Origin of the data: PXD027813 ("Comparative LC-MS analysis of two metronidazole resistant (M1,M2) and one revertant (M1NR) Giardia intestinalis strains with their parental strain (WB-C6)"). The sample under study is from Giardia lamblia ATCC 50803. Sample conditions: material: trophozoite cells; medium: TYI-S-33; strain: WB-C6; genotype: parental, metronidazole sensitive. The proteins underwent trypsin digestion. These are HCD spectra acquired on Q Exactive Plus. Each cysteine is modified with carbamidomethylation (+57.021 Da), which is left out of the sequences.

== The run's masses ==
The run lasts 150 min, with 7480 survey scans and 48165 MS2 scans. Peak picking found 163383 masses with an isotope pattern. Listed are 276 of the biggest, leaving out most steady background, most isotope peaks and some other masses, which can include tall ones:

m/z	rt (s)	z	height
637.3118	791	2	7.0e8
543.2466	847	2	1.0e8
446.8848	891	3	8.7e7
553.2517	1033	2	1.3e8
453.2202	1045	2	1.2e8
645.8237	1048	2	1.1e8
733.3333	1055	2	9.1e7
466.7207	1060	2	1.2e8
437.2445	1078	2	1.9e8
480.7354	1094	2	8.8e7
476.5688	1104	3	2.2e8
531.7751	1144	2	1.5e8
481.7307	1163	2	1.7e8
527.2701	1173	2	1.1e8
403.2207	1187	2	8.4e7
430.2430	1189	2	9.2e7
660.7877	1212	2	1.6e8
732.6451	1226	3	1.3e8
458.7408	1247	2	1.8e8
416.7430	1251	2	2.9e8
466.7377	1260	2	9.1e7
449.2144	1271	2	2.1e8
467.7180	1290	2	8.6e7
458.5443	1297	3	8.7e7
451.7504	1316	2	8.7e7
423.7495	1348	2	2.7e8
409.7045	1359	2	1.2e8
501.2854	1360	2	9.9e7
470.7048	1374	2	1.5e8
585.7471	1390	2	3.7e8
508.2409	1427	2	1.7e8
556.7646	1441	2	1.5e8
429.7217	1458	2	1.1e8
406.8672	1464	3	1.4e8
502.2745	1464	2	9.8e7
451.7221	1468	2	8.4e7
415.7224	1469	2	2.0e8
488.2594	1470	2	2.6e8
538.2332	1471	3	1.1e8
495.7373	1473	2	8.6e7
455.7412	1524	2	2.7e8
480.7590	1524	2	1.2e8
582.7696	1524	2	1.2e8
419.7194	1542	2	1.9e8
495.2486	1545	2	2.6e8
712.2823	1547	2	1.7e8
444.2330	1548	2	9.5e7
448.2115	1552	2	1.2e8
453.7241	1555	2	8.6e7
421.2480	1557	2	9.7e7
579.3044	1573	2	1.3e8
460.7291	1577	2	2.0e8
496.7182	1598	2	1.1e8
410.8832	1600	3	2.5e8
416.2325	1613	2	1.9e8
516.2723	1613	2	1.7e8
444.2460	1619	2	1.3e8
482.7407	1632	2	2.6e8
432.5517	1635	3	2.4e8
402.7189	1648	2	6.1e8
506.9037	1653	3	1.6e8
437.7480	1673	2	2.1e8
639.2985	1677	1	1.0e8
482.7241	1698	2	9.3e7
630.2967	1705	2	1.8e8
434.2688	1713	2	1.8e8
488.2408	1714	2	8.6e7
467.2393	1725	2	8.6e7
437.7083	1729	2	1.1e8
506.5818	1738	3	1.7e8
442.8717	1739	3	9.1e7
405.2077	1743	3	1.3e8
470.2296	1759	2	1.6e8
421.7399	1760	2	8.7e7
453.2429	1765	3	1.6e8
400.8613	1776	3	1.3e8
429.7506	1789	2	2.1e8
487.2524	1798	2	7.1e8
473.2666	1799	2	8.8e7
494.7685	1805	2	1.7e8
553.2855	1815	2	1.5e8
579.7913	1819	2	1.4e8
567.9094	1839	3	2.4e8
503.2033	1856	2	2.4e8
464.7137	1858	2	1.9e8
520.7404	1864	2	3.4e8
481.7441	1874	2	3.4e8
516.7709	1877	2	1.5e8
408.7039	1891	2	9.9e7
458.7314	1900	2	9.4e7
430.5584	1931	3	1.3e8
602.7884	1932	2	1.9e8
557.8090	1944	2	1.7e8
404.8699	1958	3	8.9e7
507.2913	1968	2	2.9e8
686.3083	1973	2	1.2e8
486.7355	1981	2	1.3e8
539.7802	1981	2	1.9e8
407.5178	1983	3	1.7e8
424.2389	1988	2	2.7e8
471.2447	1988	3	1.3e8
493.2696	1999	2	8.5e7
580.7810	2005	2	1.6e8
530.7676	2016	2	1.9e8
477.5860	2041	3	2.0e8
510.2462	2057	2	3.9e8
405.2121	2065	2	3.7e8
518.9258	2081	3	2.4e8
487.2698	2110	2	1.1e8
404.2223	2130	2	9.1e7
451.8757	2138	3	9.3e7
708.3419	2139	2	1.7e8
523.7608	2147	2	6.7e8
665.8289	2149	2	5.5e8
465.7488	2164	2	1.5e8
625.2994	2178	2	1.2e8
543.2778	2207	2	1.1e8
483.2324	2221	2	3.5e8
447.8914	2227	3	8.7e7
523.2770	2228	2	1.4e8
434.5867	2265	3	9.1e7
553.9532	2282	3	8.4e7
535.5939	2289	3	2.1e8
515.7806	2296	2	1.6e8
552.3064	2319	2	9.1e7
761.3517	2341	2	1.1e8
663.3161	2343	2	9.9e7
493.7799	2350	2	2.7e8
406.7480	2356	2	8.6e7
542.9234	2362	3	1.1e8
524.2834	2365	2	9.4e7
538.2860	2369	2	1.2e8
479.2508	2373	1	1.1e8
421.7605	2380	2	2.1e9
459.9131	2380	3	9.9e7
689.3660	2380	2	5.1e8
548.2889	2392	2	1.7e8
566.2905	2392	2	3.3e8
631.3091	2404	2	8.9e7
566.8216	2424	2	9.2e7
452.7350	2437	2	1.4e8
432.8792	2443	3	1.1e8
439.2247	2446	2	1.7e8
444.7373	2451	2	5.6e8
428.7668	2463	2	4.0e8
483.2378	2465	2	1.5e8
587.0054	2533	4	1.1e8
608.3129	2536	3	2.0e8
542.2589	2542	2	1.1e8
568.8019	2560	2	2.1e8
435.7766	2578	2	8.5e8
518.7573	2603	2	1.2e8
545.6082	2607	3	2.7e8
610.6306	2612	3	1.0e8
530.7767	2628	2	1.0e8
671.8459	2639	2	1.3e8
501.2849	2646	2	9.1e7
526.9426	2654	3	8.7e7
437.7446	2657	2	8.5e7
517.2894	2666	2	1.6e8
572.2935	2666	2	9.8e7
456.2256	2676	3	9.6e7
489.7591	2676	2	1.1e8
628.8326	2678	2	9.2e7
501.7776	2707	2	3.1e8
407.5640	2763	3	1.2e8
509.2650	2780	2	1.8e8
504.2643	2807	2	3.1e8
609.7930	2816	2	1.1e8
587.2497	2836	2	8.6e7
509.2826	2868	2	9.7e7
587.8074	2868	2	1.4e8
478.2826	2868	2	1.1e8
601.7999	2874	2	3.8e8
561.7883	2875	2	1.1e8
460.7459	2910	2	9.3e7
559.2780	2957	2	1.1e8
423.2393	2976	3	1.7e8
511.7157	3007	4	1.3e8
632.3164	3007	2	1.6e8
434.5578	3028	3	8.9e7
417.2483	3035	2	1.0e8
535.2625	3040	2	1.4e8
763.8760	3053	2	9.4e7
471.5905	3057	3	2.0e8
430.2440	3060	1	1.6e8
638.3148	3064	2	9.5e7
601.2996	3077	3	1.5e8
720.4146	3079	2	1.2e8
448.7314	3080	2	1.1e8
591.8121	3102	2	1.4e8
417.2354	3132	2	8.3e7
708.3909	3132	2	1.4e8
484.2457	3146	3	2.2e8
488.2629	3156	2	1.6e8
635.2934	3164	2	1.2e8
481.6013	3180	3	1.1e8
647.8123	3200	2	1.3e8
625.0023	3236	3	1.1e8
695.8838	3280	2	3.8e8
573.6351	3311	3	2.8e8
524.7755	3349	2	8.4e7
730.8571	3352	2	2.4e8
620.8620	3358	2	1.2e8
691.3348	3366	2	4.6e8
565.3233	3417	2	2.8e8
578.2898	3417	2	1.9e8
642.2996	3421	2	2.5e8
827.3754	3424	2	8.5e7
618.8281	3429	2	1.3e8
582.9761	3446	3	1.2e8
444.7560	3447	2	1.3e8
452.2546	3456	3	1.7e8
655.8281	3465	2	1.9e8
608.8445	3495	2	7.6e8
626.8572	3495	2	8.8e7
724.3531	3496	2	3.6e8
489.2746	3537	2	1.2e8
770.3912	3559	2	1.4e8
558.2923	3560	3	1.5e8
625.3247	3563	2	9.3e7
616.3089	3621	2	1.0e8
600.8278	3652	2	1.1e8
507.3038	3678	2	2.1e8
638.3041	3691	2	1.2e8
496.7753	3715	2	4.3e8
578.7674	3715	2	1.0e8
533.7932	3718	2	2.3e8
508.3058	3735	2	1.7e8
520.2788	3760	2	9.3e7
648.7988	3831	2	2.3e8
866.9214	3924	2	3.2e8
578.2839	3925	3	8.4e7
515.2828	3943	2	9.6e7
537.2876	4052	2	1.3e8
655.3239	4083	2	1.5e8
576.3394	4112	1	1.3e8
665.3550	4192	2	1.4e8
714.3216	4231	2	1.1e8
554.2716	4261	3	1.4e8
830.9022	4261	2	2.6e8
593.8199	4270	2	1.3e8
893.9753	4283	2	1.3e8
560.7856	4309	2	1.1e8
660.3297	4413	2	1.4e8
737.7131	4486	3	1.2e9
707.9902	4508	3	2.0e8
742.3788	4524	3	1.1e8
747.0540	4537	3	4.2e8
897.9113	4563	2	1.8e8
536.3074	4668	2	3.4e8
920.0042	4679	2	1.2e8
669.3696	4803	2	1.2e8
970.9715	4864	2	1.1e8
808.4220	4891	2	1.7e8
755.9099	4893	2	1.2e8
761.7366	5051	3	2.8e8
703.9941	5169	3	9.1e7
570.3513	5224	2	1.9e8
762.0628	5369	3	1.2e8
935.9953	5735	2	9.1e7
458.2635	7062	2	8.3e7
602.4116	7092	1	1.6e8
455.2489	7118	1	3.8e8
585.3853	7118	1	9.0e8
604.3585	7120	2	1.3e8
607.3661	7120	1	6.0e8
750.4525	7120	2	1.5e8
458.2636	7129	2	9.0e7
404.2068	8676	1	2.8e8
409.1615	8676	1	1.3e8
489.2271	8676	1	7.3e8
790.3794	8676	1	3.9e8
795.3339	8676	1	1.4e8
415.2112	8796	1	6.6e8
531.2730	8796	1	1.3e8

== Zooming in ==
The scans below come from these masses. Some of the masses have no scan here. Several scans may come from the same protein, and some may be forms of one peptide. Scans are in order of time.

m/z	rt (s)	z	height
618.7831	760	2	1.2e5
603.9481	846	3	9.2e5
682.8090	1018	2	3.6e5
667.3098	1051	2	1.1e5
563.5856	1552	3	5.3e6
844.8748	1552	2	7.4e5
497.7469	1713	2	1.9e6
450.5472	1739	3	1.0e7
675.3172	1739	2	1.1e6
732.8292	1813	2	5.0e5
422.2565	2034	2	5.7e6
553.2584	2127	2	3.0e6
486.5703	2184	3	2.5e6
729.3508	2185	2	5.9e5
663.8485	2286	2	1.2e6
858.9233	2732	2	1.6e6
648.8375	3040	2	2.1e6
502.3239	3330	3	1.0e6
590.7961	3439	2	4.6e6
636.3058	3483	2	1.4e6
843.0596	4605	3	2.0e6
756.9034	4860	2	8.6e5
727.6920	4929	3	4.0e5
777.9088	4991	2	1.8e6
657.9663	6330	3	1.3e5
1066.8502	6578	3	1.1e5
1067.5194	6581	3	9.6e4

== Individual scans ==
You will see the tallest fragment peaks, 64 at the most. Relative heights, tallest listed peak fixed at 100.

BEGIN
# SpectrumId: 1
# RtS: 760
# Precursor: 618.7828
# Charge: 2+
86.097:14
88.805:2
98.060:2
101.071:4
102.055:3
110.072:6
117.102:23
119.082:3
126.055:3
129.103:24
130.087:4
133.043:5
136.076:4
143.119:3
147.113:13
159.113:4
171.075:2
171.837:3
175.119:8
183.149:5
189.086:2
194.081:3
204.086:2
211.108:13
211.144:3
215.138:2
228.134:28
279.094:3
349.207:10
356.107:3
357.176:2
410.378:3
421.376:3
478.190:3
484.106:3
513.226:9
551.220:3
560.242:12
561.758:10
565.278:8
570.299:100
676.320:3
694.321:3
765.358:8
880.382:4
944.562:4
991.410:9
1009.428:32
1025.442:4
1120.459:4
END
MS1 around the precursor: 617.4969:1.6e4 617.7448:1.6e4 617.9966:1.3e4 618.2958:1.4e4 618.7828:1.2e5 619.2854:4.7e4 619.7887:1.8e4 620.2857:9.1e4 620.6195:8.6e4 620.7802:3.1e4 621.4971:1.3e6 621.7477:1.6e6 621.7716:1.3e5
Putative peptide: VQEDAETDTTK (prob. 99%)
Matched peaks: 147.113 is y1, 349.207 is y3, 565.278 is y5, 694.321 is y6, 765.358 is y7, 880.382 is y8, 1009.428 is y9, 228.134 is b2, 357.176 is b3, 129.103 is y1-H2O, 130.087 is y1-NH3, 676.320 is y6-H2O, 991.410 is y9-H2O, 1120.459 is y10-NH3, 560.242 is y10-H2O++, 211.108 is b2-NH3, 101.071 is Q immonium, 102.055 is E immonium

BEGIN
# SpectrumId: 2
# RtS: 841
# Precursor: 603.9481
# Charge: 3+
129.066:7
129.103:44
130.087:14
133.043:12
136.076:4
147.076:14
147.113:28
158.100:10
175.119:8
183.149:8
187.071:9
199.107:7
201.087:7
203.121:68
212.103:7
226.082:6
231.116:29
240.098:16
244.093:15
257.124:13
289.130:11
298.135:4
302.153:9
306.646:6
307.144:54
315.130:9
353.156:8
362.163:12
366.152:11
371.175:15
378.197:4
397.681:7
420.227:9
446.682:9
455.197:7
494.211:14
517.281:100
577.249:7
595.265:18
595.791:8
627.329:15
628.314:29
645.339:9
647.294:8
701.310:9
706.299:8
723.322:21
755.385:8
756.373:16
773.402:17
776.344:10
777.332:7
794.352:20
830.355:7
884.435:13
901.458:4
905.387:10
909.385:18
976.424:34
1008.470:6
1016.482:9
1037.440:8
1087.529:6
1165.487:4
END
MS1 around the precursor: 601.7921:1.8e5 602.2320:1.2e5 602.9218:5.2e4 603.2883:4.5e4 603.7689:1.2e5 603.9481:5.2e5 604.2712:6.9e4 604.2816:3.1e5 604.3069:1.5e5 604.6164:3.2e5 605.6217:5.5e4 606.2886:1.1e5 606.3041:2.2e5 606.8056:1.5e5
Putative peptide: NNHQTQADQQQPLCK (prob. 99%)
Matched peaks: 147.113 is y1, 307.144 is y2, 420.227 is y3, 517.281 is y4, 645.339 is y5, 773.402 is y6, 901.458 is y7, 1016.482 is y8, 1087.529 is y9, 366.152 is b3, 494.211 is b4, 595.265 is b5, 298.135 is b5++, 723.322 is b6, 362.163 is b6++, 794.352 is b7, 397.681 is b7++, 909.385 is b8, 455.197 is b8++, 1037.440 is b9, 1165.487 is b10, 647.294 is b11++, 129.103 is y1-H2O, 130.087 is y1-NH3, 628.314 is y5-NH3, 756.373 is y6-NH3, 884.435 is y7-NH3, 577.249 is b5-H2O, 289.130 is b5-H2O++, 706.299 is b6-NH3, 353.156 is b6-H2O++, 776.344 is b7-H2O, 777.332 is b7-NH3, 446.682 is b8-NH3++, 187.071 is int(AD), 244.093 is int(DQ), 257.124 is int(QQ), 315.130 is int(QAD), 371.175 is int(PLC), 133.043 is C(cam) immonium

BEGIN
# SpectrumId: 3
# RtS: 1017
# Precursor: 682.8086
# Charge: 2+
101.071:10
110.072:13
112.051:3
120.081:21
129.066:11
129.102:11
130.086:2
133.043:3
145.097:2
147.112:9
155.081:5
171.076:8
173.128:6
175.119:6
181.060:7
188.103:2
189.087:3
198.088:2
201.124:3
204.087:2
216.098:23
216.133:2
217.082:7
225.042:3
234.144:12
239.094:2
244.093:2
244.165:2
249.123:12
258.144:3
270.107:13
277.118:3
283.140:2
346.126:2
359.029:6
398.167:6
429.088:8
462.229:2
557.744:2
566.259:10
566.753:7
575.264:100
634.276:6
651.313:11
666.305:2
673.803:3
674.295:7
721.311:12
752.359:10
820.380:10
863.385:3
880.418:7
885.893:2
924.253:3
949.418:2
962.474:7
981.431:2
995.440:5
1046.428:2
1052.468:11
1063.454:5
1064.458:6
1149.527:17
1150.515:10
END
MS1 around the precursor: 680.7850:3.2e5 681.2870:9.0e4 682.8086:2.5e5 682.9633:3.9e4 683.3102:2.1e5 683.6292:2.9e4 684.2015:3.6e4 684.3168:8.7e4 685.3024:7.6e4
Putative peptide: TNPGDQTGTCVSK (prob. 99%)
Matched peaks: 147.112 is y1, 234.144 is y2, 651.313 is y6, 752.359 is y7, 880.418 is y8, 995.440 is y9, 1052.468 is y10, 1149.527 is y11, 575.264 is y11++, 216.098 is b2, 129.102 is y1-H2O, 130.086 is y1-NH3, 216.133 is y2-H2O, 863.385 is y8-NH3, 566.259 is y11-H2O++, 566.753 is y11-NH3++, 198.088 is b2-H2O, 188.103 is a2, 673.803 is precursor-H2O++, 674.295 is precursor-NH3++, 155.081 is int(PG), 244.093 is int(DQ), 270.107 is int(PGD), 398.167 is int(PGDQ), 101.071 is Q immonium, 133.043 is C(cam) immonium

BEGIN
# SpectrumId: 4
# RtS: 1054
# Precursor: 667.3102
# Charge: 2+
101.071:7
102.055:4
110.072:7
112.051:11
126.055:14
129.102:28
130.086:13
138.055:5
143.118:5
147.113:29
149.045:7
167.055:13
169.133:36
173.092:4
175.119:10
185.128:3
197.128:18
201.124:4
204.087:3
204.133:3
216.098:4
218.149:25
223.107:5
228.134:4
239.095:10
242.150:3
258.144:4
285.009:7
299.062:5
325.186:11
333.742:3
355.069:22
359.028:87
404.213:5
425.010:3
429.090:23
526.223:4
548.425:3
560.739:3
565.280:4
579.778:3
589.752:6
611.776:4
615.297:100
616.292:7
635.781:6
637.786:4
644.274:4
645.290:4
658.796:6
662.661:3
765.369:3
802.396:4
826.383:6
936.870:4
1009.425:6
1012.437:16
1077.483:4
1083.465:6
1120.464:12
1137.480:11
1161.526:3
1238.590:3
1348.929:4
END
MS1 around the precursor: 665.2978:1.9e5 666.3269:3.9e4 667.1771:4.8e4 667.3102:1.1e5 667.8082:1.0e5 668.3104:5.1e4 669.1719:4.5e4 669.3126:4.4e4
Against scan 1, the neutral mass is about 97.05 Da heavier. The peaks in common include scan 1's y1, y5, y7 and y9. Moved by the same mass: that scan's b2 to 325.186 (b3 here).
Putative peptide: PVQEDAETDTTK (prob. 75%); or something else (prob. 25%)
Matched peaks: 147.113 is y1, 565.280 is y5, 765.369 is y7, 1009.425 is y9, 1137.480 is y10, 197.128 is b2, 325.186 is b3, 129.102 is y1-H2O, 130.086 is y1-NH3, 1120.464 is y10-NH3, 560.739 is y10-NH3++, 169.133 is a2, 658.796 is precursor-NH3++, 101.071 is Q immonium, 102.055 is E immonium

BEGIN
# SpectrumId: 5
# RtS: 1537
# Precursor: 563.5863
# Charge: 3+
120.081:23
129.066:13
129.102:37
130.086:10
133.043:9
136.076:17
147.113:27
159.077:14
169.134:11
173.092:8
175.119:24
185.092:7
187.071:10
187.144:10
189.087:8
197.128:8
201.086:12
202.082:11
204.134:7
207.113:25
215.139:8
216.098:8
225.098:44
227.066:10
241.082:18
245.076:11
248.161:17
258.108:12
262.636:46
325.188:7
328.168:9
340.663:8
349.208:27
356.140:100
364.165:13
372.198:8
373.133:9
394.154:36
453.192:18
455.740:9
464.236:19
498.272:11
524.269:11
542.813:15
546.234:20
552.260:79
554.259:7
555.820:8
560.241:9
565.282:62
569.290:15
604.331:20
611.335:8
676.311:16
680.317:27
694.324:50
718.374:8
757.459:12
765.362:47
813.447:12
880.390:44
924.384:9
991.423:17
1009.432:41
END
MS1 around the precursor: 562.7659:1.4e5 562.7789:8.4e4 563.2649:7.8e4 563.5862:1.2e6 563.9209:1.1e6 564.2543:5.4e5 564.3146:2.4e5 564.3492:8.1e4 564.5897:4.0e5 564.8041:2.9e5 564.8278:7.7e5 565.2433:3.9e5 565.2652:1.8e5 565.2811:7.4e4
Compared with scan 1, this peptide measures about 452.19 Da heavier. The peaks in common include scan 1's y1, y3, y5, y6, y7, y8 and y9. Shifted by that mass: that scan's b2 to 680.317 (b6 here).
Putative peptide: SHMPVQEDAETDTTK (prob. 99%)
Matched peaks: 147.113 is y1, 248.161 is y2, 349.208 is y3, 464.236 is y4, 565.282 is y5, 694.324 is y6, 765.362 is y7, 880.390 is y8, 1009.432 is y9, 225.098 is b2, 356.140 is b3, 453.192 is b4, 552.260 is b5, 680.317 is b6, 340.663 is b6++, 924.384 is b8, 129.102 is y1-H2O, 130.086 is y1-NH3, 676.311 is y6-H2O, 991.423 is y9-H2O, 560.241 is y10-H2O++, 524.269 is a5, 159.077 is int(DA-CO), 169.134 is int(PV-CO), 173.092 is int(AE-CO), 187.071 is int(DA), 197.128 is int(PV), 201.086 is int(AE), 227.066 is int(ED-H2O), 245.076 is int(ED), 258.108 is int(QE), 325.188 is int(PVQ), 328.168 is int(MPV), 373.133 is int(QED)

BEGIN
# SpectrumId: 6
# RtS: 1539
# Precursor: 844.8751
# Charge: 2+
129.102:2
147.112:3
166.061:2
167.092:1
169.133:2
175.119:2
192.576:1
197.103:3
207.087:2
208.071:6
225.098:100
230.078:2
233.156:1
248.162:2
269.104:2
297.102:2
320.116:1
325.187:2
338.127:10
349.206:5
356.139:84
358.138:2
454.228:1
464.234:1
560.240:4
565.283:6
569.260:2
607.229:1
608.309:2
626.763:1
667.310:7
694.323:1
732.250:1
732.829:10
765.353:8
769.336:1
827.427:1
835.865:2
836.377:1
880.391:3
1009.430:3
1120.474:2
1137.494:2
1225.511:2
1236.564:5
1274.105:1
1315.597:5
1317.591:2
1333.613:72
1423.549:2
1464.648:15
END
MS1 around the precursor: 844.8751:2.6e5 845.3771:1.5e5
The same neutral mass as scan 5, at another charge and at about the same time. Recurring here: that scan's y2, y3, y4, y5, y6, y7, y8 and y9.
Putative peptide: SHMPVQEDAETDTTK (prob. 99%)
Matched peaks: 147.112 is y1, 248.162 is y2, 349.206 is y3, 464.234 is y4, 565.283 is y5, 694.323 is y6, 765.353 is y7, 880.391 is y8, 1009.430 is y9, 1137.494 is y10, 1236.564 is y11, 1333.613 is y12, 667.310 is y12++, 1464.648 is y13, 732.829 is y13++, 225.098 is b2, 356.139 is b3, 1225.511 is b11, 129.102 is y1-H2O, 1120.474 is y10-NH3, 560.240 is y10-H2O++, 1315.597 is y12-H2O, 207.087 is b2-H2O, 338.127 is b3-H2O, 197.103 is a2, 835.865 is precursor-H2O++, 269.104 is int(HM), 325.187 is int(PVQ), 454.228 is int(PVQE), 569.260 is int(PVQED)

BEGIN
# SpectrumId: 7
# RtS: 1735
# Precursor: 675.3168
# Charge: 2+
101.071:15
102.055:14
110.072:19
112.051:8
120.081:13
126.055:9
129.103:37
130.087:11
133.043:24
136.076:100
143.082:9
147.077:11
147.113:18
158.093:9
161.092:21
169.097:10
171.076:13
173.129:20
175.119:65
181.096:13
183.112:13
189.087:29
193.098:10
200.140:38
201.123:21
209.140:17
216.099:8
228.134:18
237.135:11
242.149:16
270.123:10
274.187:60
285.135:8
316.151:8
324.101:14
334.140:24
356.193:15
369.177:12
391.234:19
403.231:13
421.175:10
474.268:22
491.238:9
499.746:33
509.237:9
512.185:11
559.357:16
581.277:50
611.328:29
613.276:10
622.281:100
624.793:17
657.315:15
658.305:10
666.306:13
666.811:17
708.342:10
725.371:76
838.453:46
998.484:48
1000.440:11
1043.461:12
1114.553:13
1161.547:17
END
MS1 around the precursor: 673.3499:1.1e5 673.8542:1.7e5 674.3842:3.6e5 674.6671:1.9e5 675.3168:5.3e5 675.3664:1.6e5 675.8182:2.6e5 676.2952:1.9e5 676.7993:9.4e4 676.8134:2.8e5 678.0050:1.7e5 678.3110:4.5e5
Putative peptide: TSYCINHAEVR (prob. 99%)
Matched peaks: 175.119 is y1, 274.187 is y2, 403.231 is y3, 474.268 is y4, 611.328 is y5, 725.371 is y6, 838.453 is y7, 998.484 is y8, 499.746 is y8++, 1161.547 is y9, 581.277 is y9++, 624.793 is y10++, 189.087 is b2, 512.185 is b4, 158.093 is y1-NH3, 708.342 is y6-NH3, 171.076 is b2-H2O, 334.140 is b3-H2O, 161.092 is a2, 666.306 is precursor-H2O++, 666.811 is precursor-NH3++, 200.140 is int(IN-CO), 228.134 is int(IN), 324.101 is int(YC), 102.055 is E immonium, 110.072 is H immonium, 133.043 is C(cam) immonium, 136.076 is Y immonium

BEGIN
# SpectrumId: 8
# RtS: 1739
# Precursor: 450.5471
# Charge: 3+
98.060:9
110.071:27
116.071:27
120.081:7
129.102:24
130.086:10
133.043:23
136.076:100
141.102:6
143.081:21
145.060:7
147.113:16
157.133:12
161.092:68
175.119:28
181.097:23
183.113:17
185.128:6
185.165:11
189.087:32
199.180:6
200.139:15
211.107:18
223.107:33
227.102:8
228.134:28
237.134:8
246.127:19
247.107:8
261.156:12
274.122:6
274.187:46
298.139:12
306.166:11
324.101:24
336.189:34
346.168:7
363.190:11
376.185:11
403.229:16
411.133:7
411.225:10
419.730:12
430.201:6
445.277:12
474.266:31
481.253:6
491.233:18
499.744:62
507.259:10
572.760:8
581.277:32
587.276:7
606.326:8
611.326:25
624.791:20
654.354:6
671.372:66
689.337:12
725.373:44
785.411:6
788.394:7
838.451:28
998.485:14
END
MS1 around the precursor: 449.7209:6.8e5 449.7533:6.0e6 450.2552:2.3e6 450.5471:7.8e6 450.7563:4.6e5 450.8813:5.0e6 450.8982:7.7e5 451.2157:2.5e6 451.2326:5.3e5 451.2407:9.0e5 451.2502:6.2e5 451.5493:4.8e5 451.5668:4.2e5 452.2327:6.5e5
Same neutral mass as scan 7, at another charge and at about the same time. The peaks in common include scan 7's y4, y5, y6, y7, y8, y8++, y9++ and y10++.
Putative peptide: TSYCINHAEVR (prob. 99%)
Matched peaks: 175.119 is y1, 274.187 is y2, 403.229 is y3, 474.266 is y4, 611.326 is y5, 306.166 is y5++, 725.373 is y6, 363.190 is y6++, 838.451 is y7, 419.730 is y7++, 998.485 is y8, 499.744 is y8++, 581.277 is y9++, 624.791 is y10++, 189.087 is b2, 491.233 is y8-NH3++, 572.760 is y9-NH3++, 161.092 is a2, 200.139 is int(IN-CO), 228.134 is int(IN), 246.127 is int(CI-CO), 274.122 is int(CI), 324.101 is int(YC), 411.133 is int(SYC), 110.071 is H immonium, 133.043 is C(cam) immonium, 136.076 is Y immonium

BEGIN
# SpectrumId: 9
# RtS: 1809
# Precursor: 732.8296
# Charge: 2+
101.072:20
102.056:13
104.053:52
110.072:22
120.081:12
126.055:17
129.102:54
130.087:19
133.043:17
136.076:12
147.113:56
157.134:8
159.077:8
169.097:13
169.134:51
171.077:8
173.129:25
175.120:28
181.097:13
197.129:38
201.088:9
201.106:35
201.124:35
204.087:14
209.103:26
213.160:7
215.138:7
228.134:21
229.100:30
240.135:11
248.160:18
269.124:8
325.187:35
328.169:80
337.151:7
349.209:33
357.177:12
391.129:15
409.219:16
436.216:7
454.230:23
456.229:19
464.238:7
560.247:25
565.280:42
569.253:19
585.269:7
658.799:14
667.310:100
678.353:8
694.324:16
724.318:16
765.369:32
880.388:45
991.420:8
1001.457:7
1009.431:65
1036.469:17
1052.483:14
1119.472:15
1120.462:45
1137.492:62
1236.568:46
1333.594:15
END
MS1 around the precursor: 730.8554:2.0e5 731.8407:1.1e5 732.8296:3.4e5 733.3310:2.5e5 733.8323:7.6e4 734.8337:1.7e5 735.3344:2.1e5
Against scan 6, this peptide measures about 224.09 Da lighter. Recurring here: that scan's y6, y7, y8, y9, y10, y11, y12 and y12++.
Putative peptide: MPVQEDAETDTTK (prob. 99%)
Matched peaks: 147.113 is y1, 248.160 is y2, 349.209 is y3, 464.238 is y4, 565.280 is y5, 694.324 is y6, 765.369 is y7, 880.388 is y8, 1009.431 is y9, 1137.492 is y10, 569.253 is y10++, 1236.568 is y11, 1333.594 is y12, 667.310 is y12++, 229.100 is b2, 328.169 is b3, 456.229 is b4, 585.269 is b5, 129.102 is y1-H2O, 130.087 is y1-NH3, 991.420 is y9-H2O, 1119.472 is y10-H2O, 1120.462 is y10-NH3, 560.247 is y10-H2O++, 658.799 is y12-NH3++, 201.106 is a2, 724.318 is precursor-NH3++, 169.134 is int(PV-CO), 197.129 is int(PV), 201.088 is int(AE), 228.134 is int(VQ), 325.187 is int(PVQ), 357.177 is int(VQE), 454.230 is int(PVQE), 101.072 is Q immonium, 102.056 is E immonium, 104.053 is M immonium

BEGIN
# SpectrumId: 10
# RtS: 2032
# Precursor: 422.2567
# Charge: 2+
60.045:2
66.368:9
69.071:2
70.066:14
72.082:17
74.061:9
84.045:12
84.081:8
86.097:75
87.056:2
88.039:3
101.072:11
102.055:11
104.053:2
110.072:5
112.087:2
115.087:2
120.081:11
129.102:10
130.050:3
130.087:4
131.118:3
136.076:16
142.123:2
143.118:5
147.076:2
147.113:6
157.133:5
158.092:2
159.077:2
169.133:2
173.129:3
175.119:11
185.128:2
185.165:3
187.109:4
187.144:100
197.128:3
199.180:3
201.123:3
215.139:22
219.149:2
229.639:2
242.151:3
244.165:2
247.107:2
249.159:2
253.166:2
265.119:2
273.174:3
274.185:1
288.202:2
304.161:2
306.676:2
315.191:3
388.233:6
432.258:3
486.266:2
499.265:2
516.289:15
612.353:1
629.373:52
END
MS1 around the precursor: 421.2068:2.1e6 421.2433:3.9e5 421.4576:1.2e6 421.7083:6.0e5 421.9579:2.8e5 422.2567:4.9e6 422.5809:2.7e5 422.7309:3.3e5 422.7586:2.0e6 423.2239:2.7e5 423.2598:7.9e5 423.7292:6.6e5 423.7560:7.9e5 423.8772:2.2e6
Putative peptide: TILQNVR (prob. 85%); or something else (prob. 15%)
Matched peaks: 175.119 is y1, 274.185 is y2, 388.233 is y3, 516.289 is y4, 629.373 is y5, 315.191 is y5++, 215.139 is b2, 158.092 is y1-NH3, 499.265 is y4-NH3, 306.676 is y5-NH3++, 197.128 is b2-H2O, 74.061 is a1, 187.144 is a2, 242.151 is int(LQ), 72.082 is V immonium, 84.045 is Q-NH3 immonium, 86.097 is L/I immonium, 87.056 is N immonium, 101.072 is Q immonium, 112.087 is R-NH3 immonium

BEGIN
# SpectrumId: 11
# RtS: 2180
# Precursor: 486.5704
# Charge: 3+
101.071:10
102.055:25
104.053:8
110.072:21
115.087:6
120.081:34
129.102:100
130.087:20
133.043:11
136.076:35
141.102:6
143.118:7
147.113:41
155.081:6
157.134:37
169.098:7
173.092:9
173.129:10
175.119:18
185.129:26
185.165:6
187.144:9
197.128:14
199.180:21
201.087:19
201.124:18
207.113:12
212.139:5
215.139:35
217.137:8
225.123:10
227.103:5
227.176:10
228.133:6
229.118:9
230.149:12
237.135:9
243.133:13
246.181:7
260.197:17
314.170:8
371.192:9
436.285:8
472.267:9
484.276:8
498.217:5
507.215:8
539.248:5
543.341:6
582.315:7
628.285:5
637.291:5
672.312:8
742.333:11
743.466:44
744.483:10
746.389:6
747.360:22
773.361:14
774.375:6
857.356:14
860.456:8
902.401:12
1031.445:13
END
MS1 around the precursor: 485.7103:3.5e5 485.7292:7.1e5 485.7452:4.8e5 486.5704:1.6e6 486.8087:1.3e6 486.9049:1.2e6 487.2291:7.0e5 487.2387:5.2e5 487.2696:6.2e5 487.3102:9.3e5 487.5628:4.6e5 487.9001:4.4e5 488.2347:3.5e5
Putative peptide: LAELEETCEHVK (prob. 99%)
Matched peaks: 147.113 is y1, 246.181 is y2, 672.312 is y5, 773.361 is y6, 902.401 is y7, 1031.445 is y8, 637.291 is y10++, 185.129 is b2, 314.170 is b3, 129.102 is y1-H2O, 130.087 is y1-NH3, 628.285 is y10-H2O++, 157.134 is a2, 102.055 is E immonium, 110.072 is H immonium, 133.043 is C(cam) immonium

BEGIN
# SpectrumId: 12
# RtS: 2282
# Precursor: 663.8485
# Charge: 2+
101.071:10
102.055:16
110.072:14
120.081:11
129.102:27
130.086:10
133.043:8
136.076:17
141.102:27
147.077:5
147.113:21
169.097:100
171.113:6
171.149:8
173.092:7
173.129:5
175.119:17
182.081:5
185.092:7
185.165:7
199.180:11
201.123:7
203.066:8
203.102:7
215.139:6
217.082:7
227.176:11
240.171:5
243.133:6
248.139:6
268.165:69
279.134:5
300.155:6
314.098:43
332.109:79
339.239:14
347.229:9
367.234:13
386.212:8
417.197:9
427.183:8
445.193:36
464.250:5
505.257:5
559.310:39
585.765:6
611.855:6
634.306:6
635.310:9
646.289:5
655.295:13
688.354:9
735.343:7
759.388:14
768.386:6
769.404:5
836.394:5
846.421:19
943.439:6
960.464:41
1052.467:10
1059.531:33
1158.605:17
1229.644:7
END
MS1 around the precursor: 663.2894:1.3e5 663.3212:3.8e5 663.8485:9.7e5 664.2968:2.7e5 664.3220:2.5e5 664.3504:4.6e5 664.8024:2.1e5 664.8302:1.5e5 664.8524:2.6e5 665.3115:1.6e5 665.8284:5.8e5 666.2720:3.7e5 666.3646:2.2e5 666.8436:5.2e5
Putative peptide: PAVVNSAEPDSIK (prob. 99%)
Matched peaks: 147.113 is y1, 347.229 is y3, 559.310 is y5, 688.354 is y6, 759.388 is y7, 846.421 is y8, 960.464 is y9, 1059.531 is y10, 1158.605 is y11, 1229.644 is y12, 169.097 is b2, 268.165 is b3, 367.234 is b4, 768.386 is b8, 129.102 is y1-H2O, 130.086 is y1-NH3, 943.439 is y9-NH3, 464.250 is b5-NH3, 141.102 is a2, 240.171 is a3, 339.239 is a4, 171.113 is int(AV), 173.129 is int(SI-CO), 201.123 is int(SI), 203.066 is int(DS), 102.055 is E immonium

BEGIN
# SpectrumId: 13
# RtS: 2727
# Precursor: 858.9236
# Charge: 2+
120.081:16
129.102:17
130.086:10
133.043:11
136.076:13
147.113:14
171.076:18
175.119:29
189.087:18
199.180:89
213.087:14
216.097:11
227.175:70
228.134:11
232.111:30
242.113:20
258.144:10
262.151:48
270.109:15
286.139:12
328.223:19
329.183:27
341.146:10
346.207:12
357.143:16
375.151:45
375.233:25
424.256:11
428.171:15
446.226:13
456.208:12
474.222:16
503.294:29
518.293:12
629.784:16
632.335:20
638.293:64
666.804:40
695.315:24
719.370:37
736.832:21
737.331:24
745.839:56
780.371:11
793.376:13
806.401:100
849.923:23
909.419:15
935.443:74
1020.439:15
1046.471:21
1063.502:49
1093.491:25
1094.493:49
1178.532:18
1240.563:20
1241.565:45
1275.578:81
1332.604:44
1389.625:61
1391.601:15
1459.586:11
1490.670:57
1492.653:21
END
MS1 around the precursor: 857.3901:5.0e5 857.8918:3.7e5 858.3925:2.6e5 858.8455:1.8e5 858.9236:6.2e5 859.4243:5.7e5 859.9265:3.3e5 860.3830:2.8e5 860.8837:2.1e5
Putative peptide: ILTGGPDQESSEQLSR (prob. 99%)
Matched peaks: 175.119 is y1, 262.151 is y2, 375.233 is y3, 503.294 is y4, 632.335 is y5, 719.370 is y6, 806.401 is y7, 935.443 is y8, 1063.502 is y9, 1178.532 is y10, 1275.578 is y11, 638.293 is y11++, 1332.604 is y12, 666.804 is y12++, 1389.625 is y13, 695.315 is y13++, 1490.670 is y14, 745.839 is y14++, 227.175 is b2, 328.223 is b3, 1046.471 is y9-NH3, 629.784 is y11-NH3++, 736.832 is y14-H2O++, 737.331 is y14-NH3++, 793.376 is y15-H2O++, 424.256 is b5-H2O, 199.180 is a2, 849.923 is precursor-H2O++, 213.087 is int(PD), 216.097 is int(TGG), 270.109 is int(GPD), 329.183 is int(QLS), 341.146 is int(PDQ)

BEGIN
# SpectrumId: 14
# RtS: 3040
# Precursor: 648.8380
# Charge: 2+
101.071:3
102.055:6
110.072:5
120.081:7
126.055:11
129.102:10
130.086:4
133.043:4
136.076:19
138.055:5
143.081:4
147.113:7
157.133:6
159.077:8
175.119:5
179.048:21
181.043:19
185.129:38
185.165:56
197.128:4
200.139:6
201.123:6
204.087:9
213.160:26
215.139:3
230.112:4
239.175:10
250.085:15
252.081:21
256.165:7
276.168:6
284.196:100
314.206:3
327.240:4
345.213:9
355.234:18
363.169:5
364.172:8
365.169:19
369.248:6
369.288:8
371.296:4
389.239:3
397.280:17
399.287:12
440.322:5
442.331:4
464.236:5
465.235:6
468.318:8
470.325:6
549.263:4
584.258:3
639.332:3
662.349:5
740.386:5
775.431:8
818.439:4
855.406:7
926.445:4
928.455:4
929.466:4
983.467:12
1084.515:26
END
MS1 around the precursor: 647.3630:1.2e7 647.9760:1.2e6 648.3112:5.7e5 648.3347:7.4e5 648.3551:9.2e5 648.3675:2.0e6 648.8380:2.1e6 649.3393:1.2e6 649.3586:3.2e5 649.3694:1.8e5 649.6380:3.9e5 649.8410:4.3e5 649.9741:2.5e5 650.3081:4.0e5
Putative peptide: LVTGADTSYLEK (prob. 99%)
Matched peaks: 147.113 is y1, 389.239 is y3, 639.332 is y5, 740.386 is y6, 855.406 is y7, 926.445 is y8, 983.467 is y9, 1084.515 is y10, 213.160 is b2, 314.206 is b3, 129.102 is y1-H2O, 130.086 is y1-NH3, 185.165 is a2, 230.112 is int(TGA), 465.235 is int(TSYL), 102.055 is E immonium, 136.076 is Y immonium

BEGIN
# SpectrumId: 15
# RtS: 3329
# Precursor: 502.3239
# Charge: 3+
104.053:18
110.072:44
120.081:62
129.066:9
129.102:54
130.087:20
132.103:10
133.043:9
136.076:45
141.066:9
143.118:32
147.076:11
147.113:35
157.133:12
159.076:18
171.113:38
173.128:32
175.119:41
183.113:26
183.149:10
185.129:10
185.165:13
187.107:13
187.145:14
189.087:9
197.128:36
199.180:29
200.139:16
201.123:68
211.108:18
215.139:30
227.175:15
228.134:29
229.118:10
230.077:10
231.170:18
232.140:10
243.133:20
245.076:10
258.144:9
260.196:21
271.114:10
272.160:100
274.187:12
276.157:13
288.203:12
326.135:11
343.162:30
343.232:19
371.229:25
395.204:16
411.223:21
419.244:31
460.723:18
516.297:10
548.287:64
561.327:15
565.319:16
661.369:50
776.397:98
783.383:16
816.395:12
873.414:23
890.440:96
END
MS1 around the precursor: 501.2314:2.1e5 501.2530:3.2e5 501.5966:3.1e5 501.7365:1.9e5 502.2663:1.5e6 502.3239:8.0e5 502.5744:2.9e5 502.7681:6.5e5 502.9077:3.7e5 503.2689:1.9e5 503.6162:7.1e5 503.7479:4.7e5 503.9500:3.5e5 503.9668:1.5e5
Putative peptide: unknown

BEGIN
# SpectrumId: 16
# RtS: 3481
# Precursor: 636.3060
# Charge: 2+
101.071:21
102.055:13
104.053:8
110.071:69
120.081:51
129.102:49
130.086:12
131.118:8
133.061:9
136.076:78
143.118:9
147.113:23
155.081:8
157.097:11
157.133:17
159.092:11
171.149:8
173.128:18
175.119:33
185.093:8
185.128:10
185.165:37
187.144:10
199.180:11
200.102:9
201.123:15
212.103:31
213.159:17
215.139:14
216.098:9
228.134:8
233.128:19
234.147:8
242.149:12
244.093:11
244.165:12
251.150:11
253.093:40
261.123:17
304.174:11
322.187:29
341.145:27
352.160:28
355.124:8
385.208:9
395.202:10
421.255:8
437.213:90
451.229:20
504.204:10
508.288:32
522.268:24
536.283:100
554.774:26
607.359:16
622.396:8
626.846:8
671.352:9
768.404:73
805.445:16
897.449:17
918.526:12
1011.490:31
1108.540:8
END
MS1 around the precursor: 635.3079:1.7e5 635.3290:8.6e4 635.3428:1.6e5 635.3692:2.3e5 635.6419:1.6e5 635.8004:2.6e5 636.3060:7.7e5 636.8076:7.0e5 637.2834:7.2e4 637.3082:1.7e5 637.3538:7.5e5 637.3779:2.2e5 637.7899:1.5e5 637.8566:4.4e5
Putative peptide: YPNEPYLGYR (prob. 99%)
Matched peaks: 175.119 is y1, 395.202 is y3, 508.288 is y4, 671.352 is y5, 768.404 is y6, 897.449 is y7, 1011.490 is y8, 1108.540 is y9, 554.774 is y9++, 261.123 is b2, 504.204 is b4, 233.128 is a2, 341.145 is int(PNE), 102.055 is E immonium, 136.076 is Y immonium

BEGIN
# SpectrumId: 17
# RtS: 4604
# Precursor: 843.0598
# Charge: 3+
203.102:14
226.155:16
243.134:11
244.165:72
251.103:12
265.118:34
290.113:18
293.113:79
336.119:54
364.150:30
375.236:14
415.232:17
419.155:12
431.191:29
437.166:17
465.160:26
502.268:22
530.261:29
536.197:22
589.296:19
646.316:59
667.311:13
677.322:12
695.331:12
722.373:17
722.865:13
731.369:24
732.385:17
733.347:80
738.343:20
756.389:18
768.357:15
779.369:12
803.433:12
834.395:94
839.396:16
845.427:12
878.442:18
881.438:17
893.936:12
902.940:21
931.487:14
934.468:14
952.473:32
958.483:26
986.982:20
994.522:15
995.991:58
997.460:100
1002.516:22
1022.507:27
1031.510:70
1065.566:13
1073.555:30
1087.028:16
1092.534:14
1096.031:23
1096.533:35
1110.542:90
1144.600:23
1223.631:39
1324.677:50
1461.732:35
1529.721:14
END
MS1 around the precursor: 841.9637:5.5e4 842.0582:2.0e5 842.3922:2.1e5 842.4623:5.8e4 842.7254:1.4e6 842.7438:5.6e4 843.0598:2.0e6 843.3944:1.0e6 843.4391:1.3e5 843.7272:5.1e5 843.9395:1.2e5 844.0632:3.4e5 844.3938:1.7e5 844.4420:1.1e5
Putative peptide: GDYEASVDEVHTILYTSGSSGNPK with an M+1 precursor (prob. 99%)
Matched peaks: 244.165 is y2, 415.232 is y4, 502.268 is y5, 589.296 is y6, 646.316 is y7, 733.347 is y8, 834.395 is y9, 997.460 is y10, 1110.542 is y11, 1223.631 is y12, 1324.677 is y13, 1461.732 is y14, 731.369 is y14++, 845.427 is y16++, 902.940 is y17++, 952.473 is y18++, 995.991 is y19++, 1031.510 is y20++, 1096.031 is y21++, 336.119 is b3, 465.160 is b4, 536.197 is b5, 1529.721 is b14, 226.155 is y2-H2O, 1092.534 is y11-H2O, 722.373 is y14-H2O++, 722.865 is y14-NH3++, 893.936 is y17-H2O++, 986.982 is y19-H2O++, 1022.507 is y20-H2O++, 1087.028 is y21-H2O++, 437.166 is a4, 265.118 is int(YT), 293.113 is int(YE), 364.150 is int(YEA), 1096.533 is y21++ iso1

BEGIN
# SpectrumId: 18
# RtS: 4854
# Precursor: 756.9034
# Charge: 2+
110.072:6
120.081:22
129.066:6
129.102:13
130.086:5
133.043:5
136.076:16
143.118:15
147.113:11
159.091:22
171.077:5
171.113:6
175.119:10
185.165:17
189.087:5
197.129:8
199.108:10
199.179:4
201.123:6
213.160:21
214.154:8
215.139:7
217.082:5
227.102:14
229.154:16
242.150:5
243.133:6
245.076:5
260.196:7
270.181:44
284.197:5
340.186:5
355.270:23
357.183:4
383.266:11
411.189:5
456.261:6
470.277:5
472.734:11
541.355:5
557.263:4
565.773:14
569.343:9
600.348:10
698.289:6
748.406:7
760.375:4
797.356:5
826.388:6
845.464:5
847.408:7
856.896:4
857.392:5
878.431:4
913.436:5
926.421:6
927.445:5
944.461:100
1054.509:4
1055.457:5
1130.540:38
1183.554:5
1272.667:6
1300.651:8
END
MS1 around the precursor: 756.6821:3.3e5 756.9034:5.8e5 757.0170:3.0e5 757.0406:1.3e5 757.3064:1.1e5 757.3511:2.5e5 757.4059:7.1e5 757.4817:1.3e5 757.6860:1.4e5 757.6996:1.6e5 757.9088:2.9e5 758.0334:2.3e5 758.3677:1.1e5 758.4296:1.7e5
Putative peptide: VLGIWPSCPSLQR (prob. 99%)
Matched peaks: 175.119 is y1, 600.348 is y5, 760.375 is y6, 847.408 is y7, 944.461 is y8, 472.734 is y8++, 1130.540 is y9, 565.773 is y9++, 1300.651 is y11, 213.160 is b2, 270.181 is b3, 383.266 is b4, 569.343 is b5, 557.263 is y9-NH3++, 185.165 is a2, 355.270 is a4, 143.118 is int(LG-CO), 171.113 is int(LG), 201.123 is int(SL), 214.154 is int(LQ-CO), 242.150 is int(LQ), 284.197 is int(LGI), 470.277 is int(LGIW), 133.043 is C(cam) immonium, 159.091 is W immonium

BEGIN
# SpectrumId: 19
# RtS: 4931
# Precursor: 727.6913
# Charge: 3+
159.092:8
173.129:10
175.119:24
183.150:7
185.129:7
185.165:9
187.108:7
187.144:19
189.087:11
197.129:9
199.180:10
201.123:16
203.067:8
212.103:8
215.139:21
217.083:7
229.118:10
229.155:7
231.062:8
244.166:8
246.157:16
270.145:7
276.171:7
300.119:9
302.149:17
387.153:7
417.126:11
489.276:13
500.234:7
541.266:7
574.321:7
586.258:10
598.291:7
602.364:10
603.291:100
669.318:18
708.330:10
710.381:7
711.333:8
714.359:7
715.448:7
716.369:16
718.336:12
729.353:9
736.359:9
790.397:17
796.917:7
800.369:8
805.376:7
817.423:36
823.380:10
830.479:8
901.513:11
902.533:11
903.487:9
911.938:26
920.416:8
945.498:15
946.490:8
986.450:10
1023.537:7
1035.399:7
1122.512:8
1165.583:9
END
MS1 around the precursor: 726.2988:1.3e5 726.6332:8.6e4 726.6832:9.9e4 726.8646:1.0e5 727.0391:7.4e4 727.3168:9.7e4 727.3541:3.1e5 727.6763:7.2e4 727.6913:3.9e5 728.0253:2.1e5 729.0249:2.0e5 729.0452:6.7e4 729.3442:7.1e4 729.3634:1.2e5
Putative peptide: LTDGSYVSPSDLQTLPMEAR with an M+1 precursor (prob. 99%)
Matched peaks: 175.119 is y1, 246.157 is y2, 603.291 is y5, 302.149 is y5++, 716.369 is y6, 817.423 is y7, 945.498 is y8, 215.139 is b2, 736.359 is b7, 823.380 is b8, 1122.512 is b11, 586.258 is y5-NH3, 714.359 is y13-NH3++, 197.129 is b2-H2O, 718.336 is b7-H2O, 805.376 is b8-H2O, 187.144 is a2, 187.108 is int(VS), 189.087 is int(TD-CO), 201.123 is int(DL-CO), 203.067 is int(SD), 217.083 is int(TD), 229.118 is int(DL), 300.119 is int(PSD), 387.153 is int(SPSD)

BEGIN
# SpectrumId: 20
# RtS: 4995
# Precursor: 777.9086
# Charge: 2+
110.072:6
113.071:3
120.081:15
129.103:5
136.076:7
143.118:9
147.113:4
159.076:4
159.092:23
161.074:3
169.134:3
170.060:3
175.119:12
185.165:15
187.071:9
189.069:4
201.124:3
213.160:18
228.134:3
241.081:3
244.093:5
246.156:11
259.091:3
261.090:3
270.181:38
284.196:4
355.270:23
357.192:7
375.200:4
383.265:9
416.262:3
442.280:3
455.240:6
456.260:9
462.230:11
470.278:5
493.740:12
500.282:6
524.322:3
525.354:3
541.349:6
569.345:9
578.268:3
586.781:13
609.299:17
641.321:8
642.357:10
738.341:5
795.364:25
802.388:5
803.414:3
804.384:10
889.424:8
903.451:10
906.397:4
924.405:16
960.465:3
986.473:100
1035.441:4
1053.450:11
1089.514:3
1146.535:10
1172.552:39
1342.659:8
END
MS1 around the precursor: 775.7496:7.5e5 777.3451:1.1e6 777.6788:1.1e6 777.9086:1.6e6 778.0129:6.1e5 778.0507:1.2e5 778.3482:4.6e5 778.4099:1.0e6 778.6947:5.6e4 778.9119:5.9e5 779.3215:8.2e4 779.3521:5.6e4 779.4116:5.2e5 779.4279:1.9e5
Putative peptide: VLGIWPSCPELQR (prob. 99%)
Matched peaks: 175.119 is y1, 416.262 is y3, 642.357 is y5, 802.388 is y6, 889.424 is y7, 986.473 is y8, 493.740 is y8++, 1172.552 is y9, 586.781 is y9++, 1342.659 is y11, 213.160 is b2, 270.181 is b3, 383.265 is b4, 569.345 is b5, 578.268 is y9-NH3++, 185.165 is a2, 355.270 is a4, 541.349 is a5, 284.196 is int(LGI), 357.192 is int(GIW), 470.278 is int(LGIW), 159.092 is W immonium

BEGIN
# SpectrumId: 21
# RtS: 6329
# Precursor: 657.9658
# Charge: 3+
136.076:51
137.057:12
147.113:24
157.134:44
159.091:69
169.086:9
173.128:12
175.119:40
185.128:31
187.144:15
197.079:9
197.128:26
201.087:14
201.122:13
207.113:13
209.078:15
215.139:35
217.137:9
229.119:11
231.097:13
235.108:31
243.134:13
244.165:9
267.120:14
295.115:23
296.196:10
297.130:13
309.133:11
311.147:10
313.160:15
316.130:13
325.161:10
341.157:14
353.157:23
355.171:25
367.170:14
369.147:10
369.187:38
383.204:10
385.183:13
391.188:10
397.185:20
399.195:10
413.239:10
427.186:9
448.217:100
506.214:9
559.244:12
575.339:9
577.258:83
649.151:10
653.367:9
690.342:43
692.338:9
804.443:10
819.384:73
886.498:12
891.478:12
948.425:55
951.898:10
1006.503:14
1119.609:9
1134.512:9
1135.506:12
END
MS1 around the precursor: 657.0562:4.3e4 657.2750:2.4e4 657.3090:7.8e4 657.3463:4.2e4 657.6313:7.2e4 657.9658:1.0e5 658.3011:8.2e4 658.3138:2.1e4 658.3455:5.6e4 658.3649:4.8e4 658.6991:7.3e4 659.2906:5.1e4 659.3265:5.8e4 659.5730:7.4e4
Putative peptide: YAAEIASMWEELEGSER with an M+1 precursor (prob. 99%)
Matched peaks: 175.119 is y1, 448.217 is y4, 577.258 is y5, 690.342 is y6, 819.384 is y7, 948.425 is y8, 1134.512 is y9, 235.108 is b2, 559.244 is y5-H2O, 207.113 is a2, 157.134 is int(IA-CO), 185.128 is int(IA), 201.087 is int(AE), 215.139 is int(EI-CO), 243.134 is int(EI), 316.130 is int(WE), 136.076 is Y immonium, 159.091 is W immonium, 1135.506 is y9 iso1

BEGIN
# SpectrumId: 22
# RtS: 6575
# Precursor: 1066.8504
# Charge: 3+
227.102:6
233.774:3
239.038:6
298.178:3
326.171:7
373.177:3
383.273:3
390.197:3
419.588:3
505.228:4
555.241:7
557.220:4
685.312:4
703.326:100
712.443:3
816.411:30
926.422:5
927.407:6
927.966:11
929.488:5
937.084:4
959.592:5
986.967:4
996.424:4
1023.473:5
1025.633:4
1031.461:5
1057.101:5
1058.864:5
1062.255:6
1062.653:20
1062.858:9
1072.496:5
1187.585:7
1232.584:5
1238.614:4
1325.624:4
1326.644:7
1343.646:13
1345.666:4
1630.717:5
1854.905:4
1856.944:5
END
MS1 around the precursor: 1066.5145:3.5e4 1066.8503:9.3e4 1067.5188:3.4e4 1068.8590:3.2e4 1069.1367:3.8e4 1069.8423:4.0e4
Putative peptide: LSSGTGDLGNELAQPEVNDLEELLPTDQDK with an M+1 precursor (prob. 90%)
Matched peaks: 390.197 is y3, 505.228 is y4, 703.326 is y6, 816.411 is y7, 929.488 is y8, 1187.585 is y10, 1854.905 is y16, 927.966 is y16++, 1031.461 is b11, 1343.646 is b14, 373.177 is y3-NH3, 685.312 is y6-H2O, 1325.624 is b14-H2O, 227.102 is int(PE), 326.171 is int(PEV), 555.241 is int(PEVND), 557.220 is int(PTDQD)

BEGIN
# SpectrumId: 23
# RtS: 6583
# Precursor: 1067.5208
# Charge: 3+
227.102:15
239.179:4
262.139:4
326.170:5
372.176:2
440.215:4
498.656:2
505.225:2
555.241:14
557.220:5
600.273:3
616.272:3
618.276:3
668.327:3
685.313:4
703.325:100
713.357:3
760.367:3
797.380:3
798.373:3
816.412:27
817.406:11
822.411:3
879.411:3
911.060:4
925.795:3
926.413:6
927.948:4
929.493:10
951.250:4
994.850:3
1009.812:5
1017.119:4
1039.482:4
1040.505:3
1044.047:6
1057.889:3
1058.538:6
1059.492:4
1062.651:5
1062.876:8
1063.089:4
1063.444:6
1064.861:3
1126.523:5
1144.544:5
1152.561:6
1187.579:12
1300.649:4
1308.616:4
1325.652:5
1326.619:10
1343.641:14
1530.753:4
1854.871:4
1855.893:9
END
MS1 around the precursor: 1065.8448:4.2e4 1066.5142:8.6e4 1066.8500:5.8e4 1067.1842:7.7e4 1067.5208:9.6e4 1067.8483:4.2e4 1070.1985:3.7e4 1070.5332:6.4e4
Putative peptide: LSSGTGDLGNELAQPEVNDLEELLPTDQDK with an M+3 precursor (prob. 90%)
Matched peaks: 262.139 is y2, 505.225 is y4, 703.325 is y6, 816.412 is y7, 929.493 is y8, 1058.538 is y9, 1187.579 is y10, 1300.649 is y11, 879.411 is y15++, 1854.871 is y16, 927.948 is y16++, 618.276 is b7, 1144.544 is b12, 1343.641 is b14, 685.313 is y6-H2O, 713.357 is b8-H2O, 1126.523 is b12-H2O, 1325.652 is b14-H2O, 1326.619 is b14-NH3, 227.102 is int(PE), 326.170 is int(PEV), 372.176 is int(LEE), 440.215 is int(PEVN), 555.241 is int(PEVND), 557.220 is int(PTDQD), 668.327 is int(PEVNDL)

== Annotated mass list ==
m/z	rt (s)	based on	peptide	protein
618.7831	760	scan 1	VQEDAETDTTK	Long chain fatty acid CoA ligase (A8B690)
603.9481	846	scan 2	NNHQTQADQQQPLCK	XPG N-terminal domain-containing protein (A0A644F3D5)
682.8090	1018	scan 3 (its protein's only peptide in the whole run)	TNPGDQTGTCVSK	VSP (A0A644F8L4) (rests on one peptide)
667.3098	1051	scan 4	PVQEDAETDTTK (uncertain)	Long chain fatty acid CoA ligase (A8B690), if the peptide is right
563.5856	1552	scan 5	SHMPVQEDAETDTTK	Long chain fatty acid CoA ligase (A8B690)
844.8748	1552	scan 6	SHMPVQEDAETDTTK	Long chain fatty acid CoA ligase (A8B690)
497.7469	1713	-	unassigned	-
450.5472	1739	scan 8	TSYCINHAEVR	Long chain fatty acid CoA ligase (A8B690)
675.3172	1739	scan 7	TSYCINHAEVR	Long chain fatty acid CoA ligase (A8B690)
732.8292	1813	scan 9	MPVQEDAETDTTK	Long chain fatty acid CoA ligase (A8B690)
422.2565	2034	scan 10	TILQNVR	Long chain fatty acid CoA ligase (A8B690)
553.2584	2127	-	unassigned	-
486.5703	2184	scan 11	LAELEETCEHVK	XPG N-terminal domain-containing protein (A0A644F3D5)
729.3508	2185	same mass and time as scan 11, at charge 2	LAELEETCEHVK	XPG N-terminal domain-containing protein (A0A644F3D5)
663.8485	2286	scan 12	PAVVNSAEPDSIK	XPG N-terminal domain-containing protein (A0A644F3D5)
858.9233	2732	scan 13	ILTGGPDQESSEQLSR	XPG N-terminal domain-containing protein (A0A644F3D5)
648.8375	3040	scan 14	LVTGADTSYLEK	XPG N-terminal domain-containing protein (A0A644F3D5)
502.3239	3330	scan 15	unassigned	-
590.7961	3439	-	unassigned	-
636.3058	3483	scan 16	YPNEPYLGYR	Long chain fatty acid CoA ligase (A8B690)
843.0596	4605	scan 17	GDYEASVDEVHTILYTSGSSGNPK with an M+1 precursor	a variant or close relative of Long chain fatty acid CoA ligase (A8B690)
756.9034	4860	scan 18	VLGIWPSCPSLQR	Long chain fatty acid CoA ligase (A8B690)
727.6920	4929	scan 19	LTDGSYVSPSDLQTLPMEAR with an M+1 precursor	XPG N-terminal domain-containing protein (A0A644F3D5)
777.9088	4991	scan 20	VLGIWPSCPELQR	a variant or close relative of Long chain fatty acid CoA ligase (A8B690)
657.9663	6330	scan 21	YAAEIASMWEELEGSER with an M+1 precursor	a variant or close relative of Long chain fatty acid CoA ligase (A8B690)
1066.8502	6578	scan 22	LSSGTGDLGNELAQPEVNDLEELLPTDQDK with an M+1 precursor	XPG N-terminal domain-containing protein (A0A644F3D5)
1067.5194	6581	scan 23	LSSGTGDLGNELAQPEVNDLEELLPTDQDK with an M+3 precursor	XPG N-terminal domain-containing protein (A0A644F3D5)

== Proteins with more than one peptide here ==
- Scans 1, 5, 6, 7, 8, 9, 10, 16, 17, 18, 20 and 21: 10 peptides of Long chain fatty acid CoA ligase (GL50803_00113892, A8B690) or of its close relatives. Scan 4 may belong here too.
- Scans 2, 11, 12, 13, 14, 19, 22 and 23: 7 peptides of XPG N-terminal domain-containing protein (GL50803_0061105, A0A644F3D5). These scans cover residues 25-40, 328-357, 494-505, 540-552, 576-587, 763-782 and 810-824 of its 829 residues.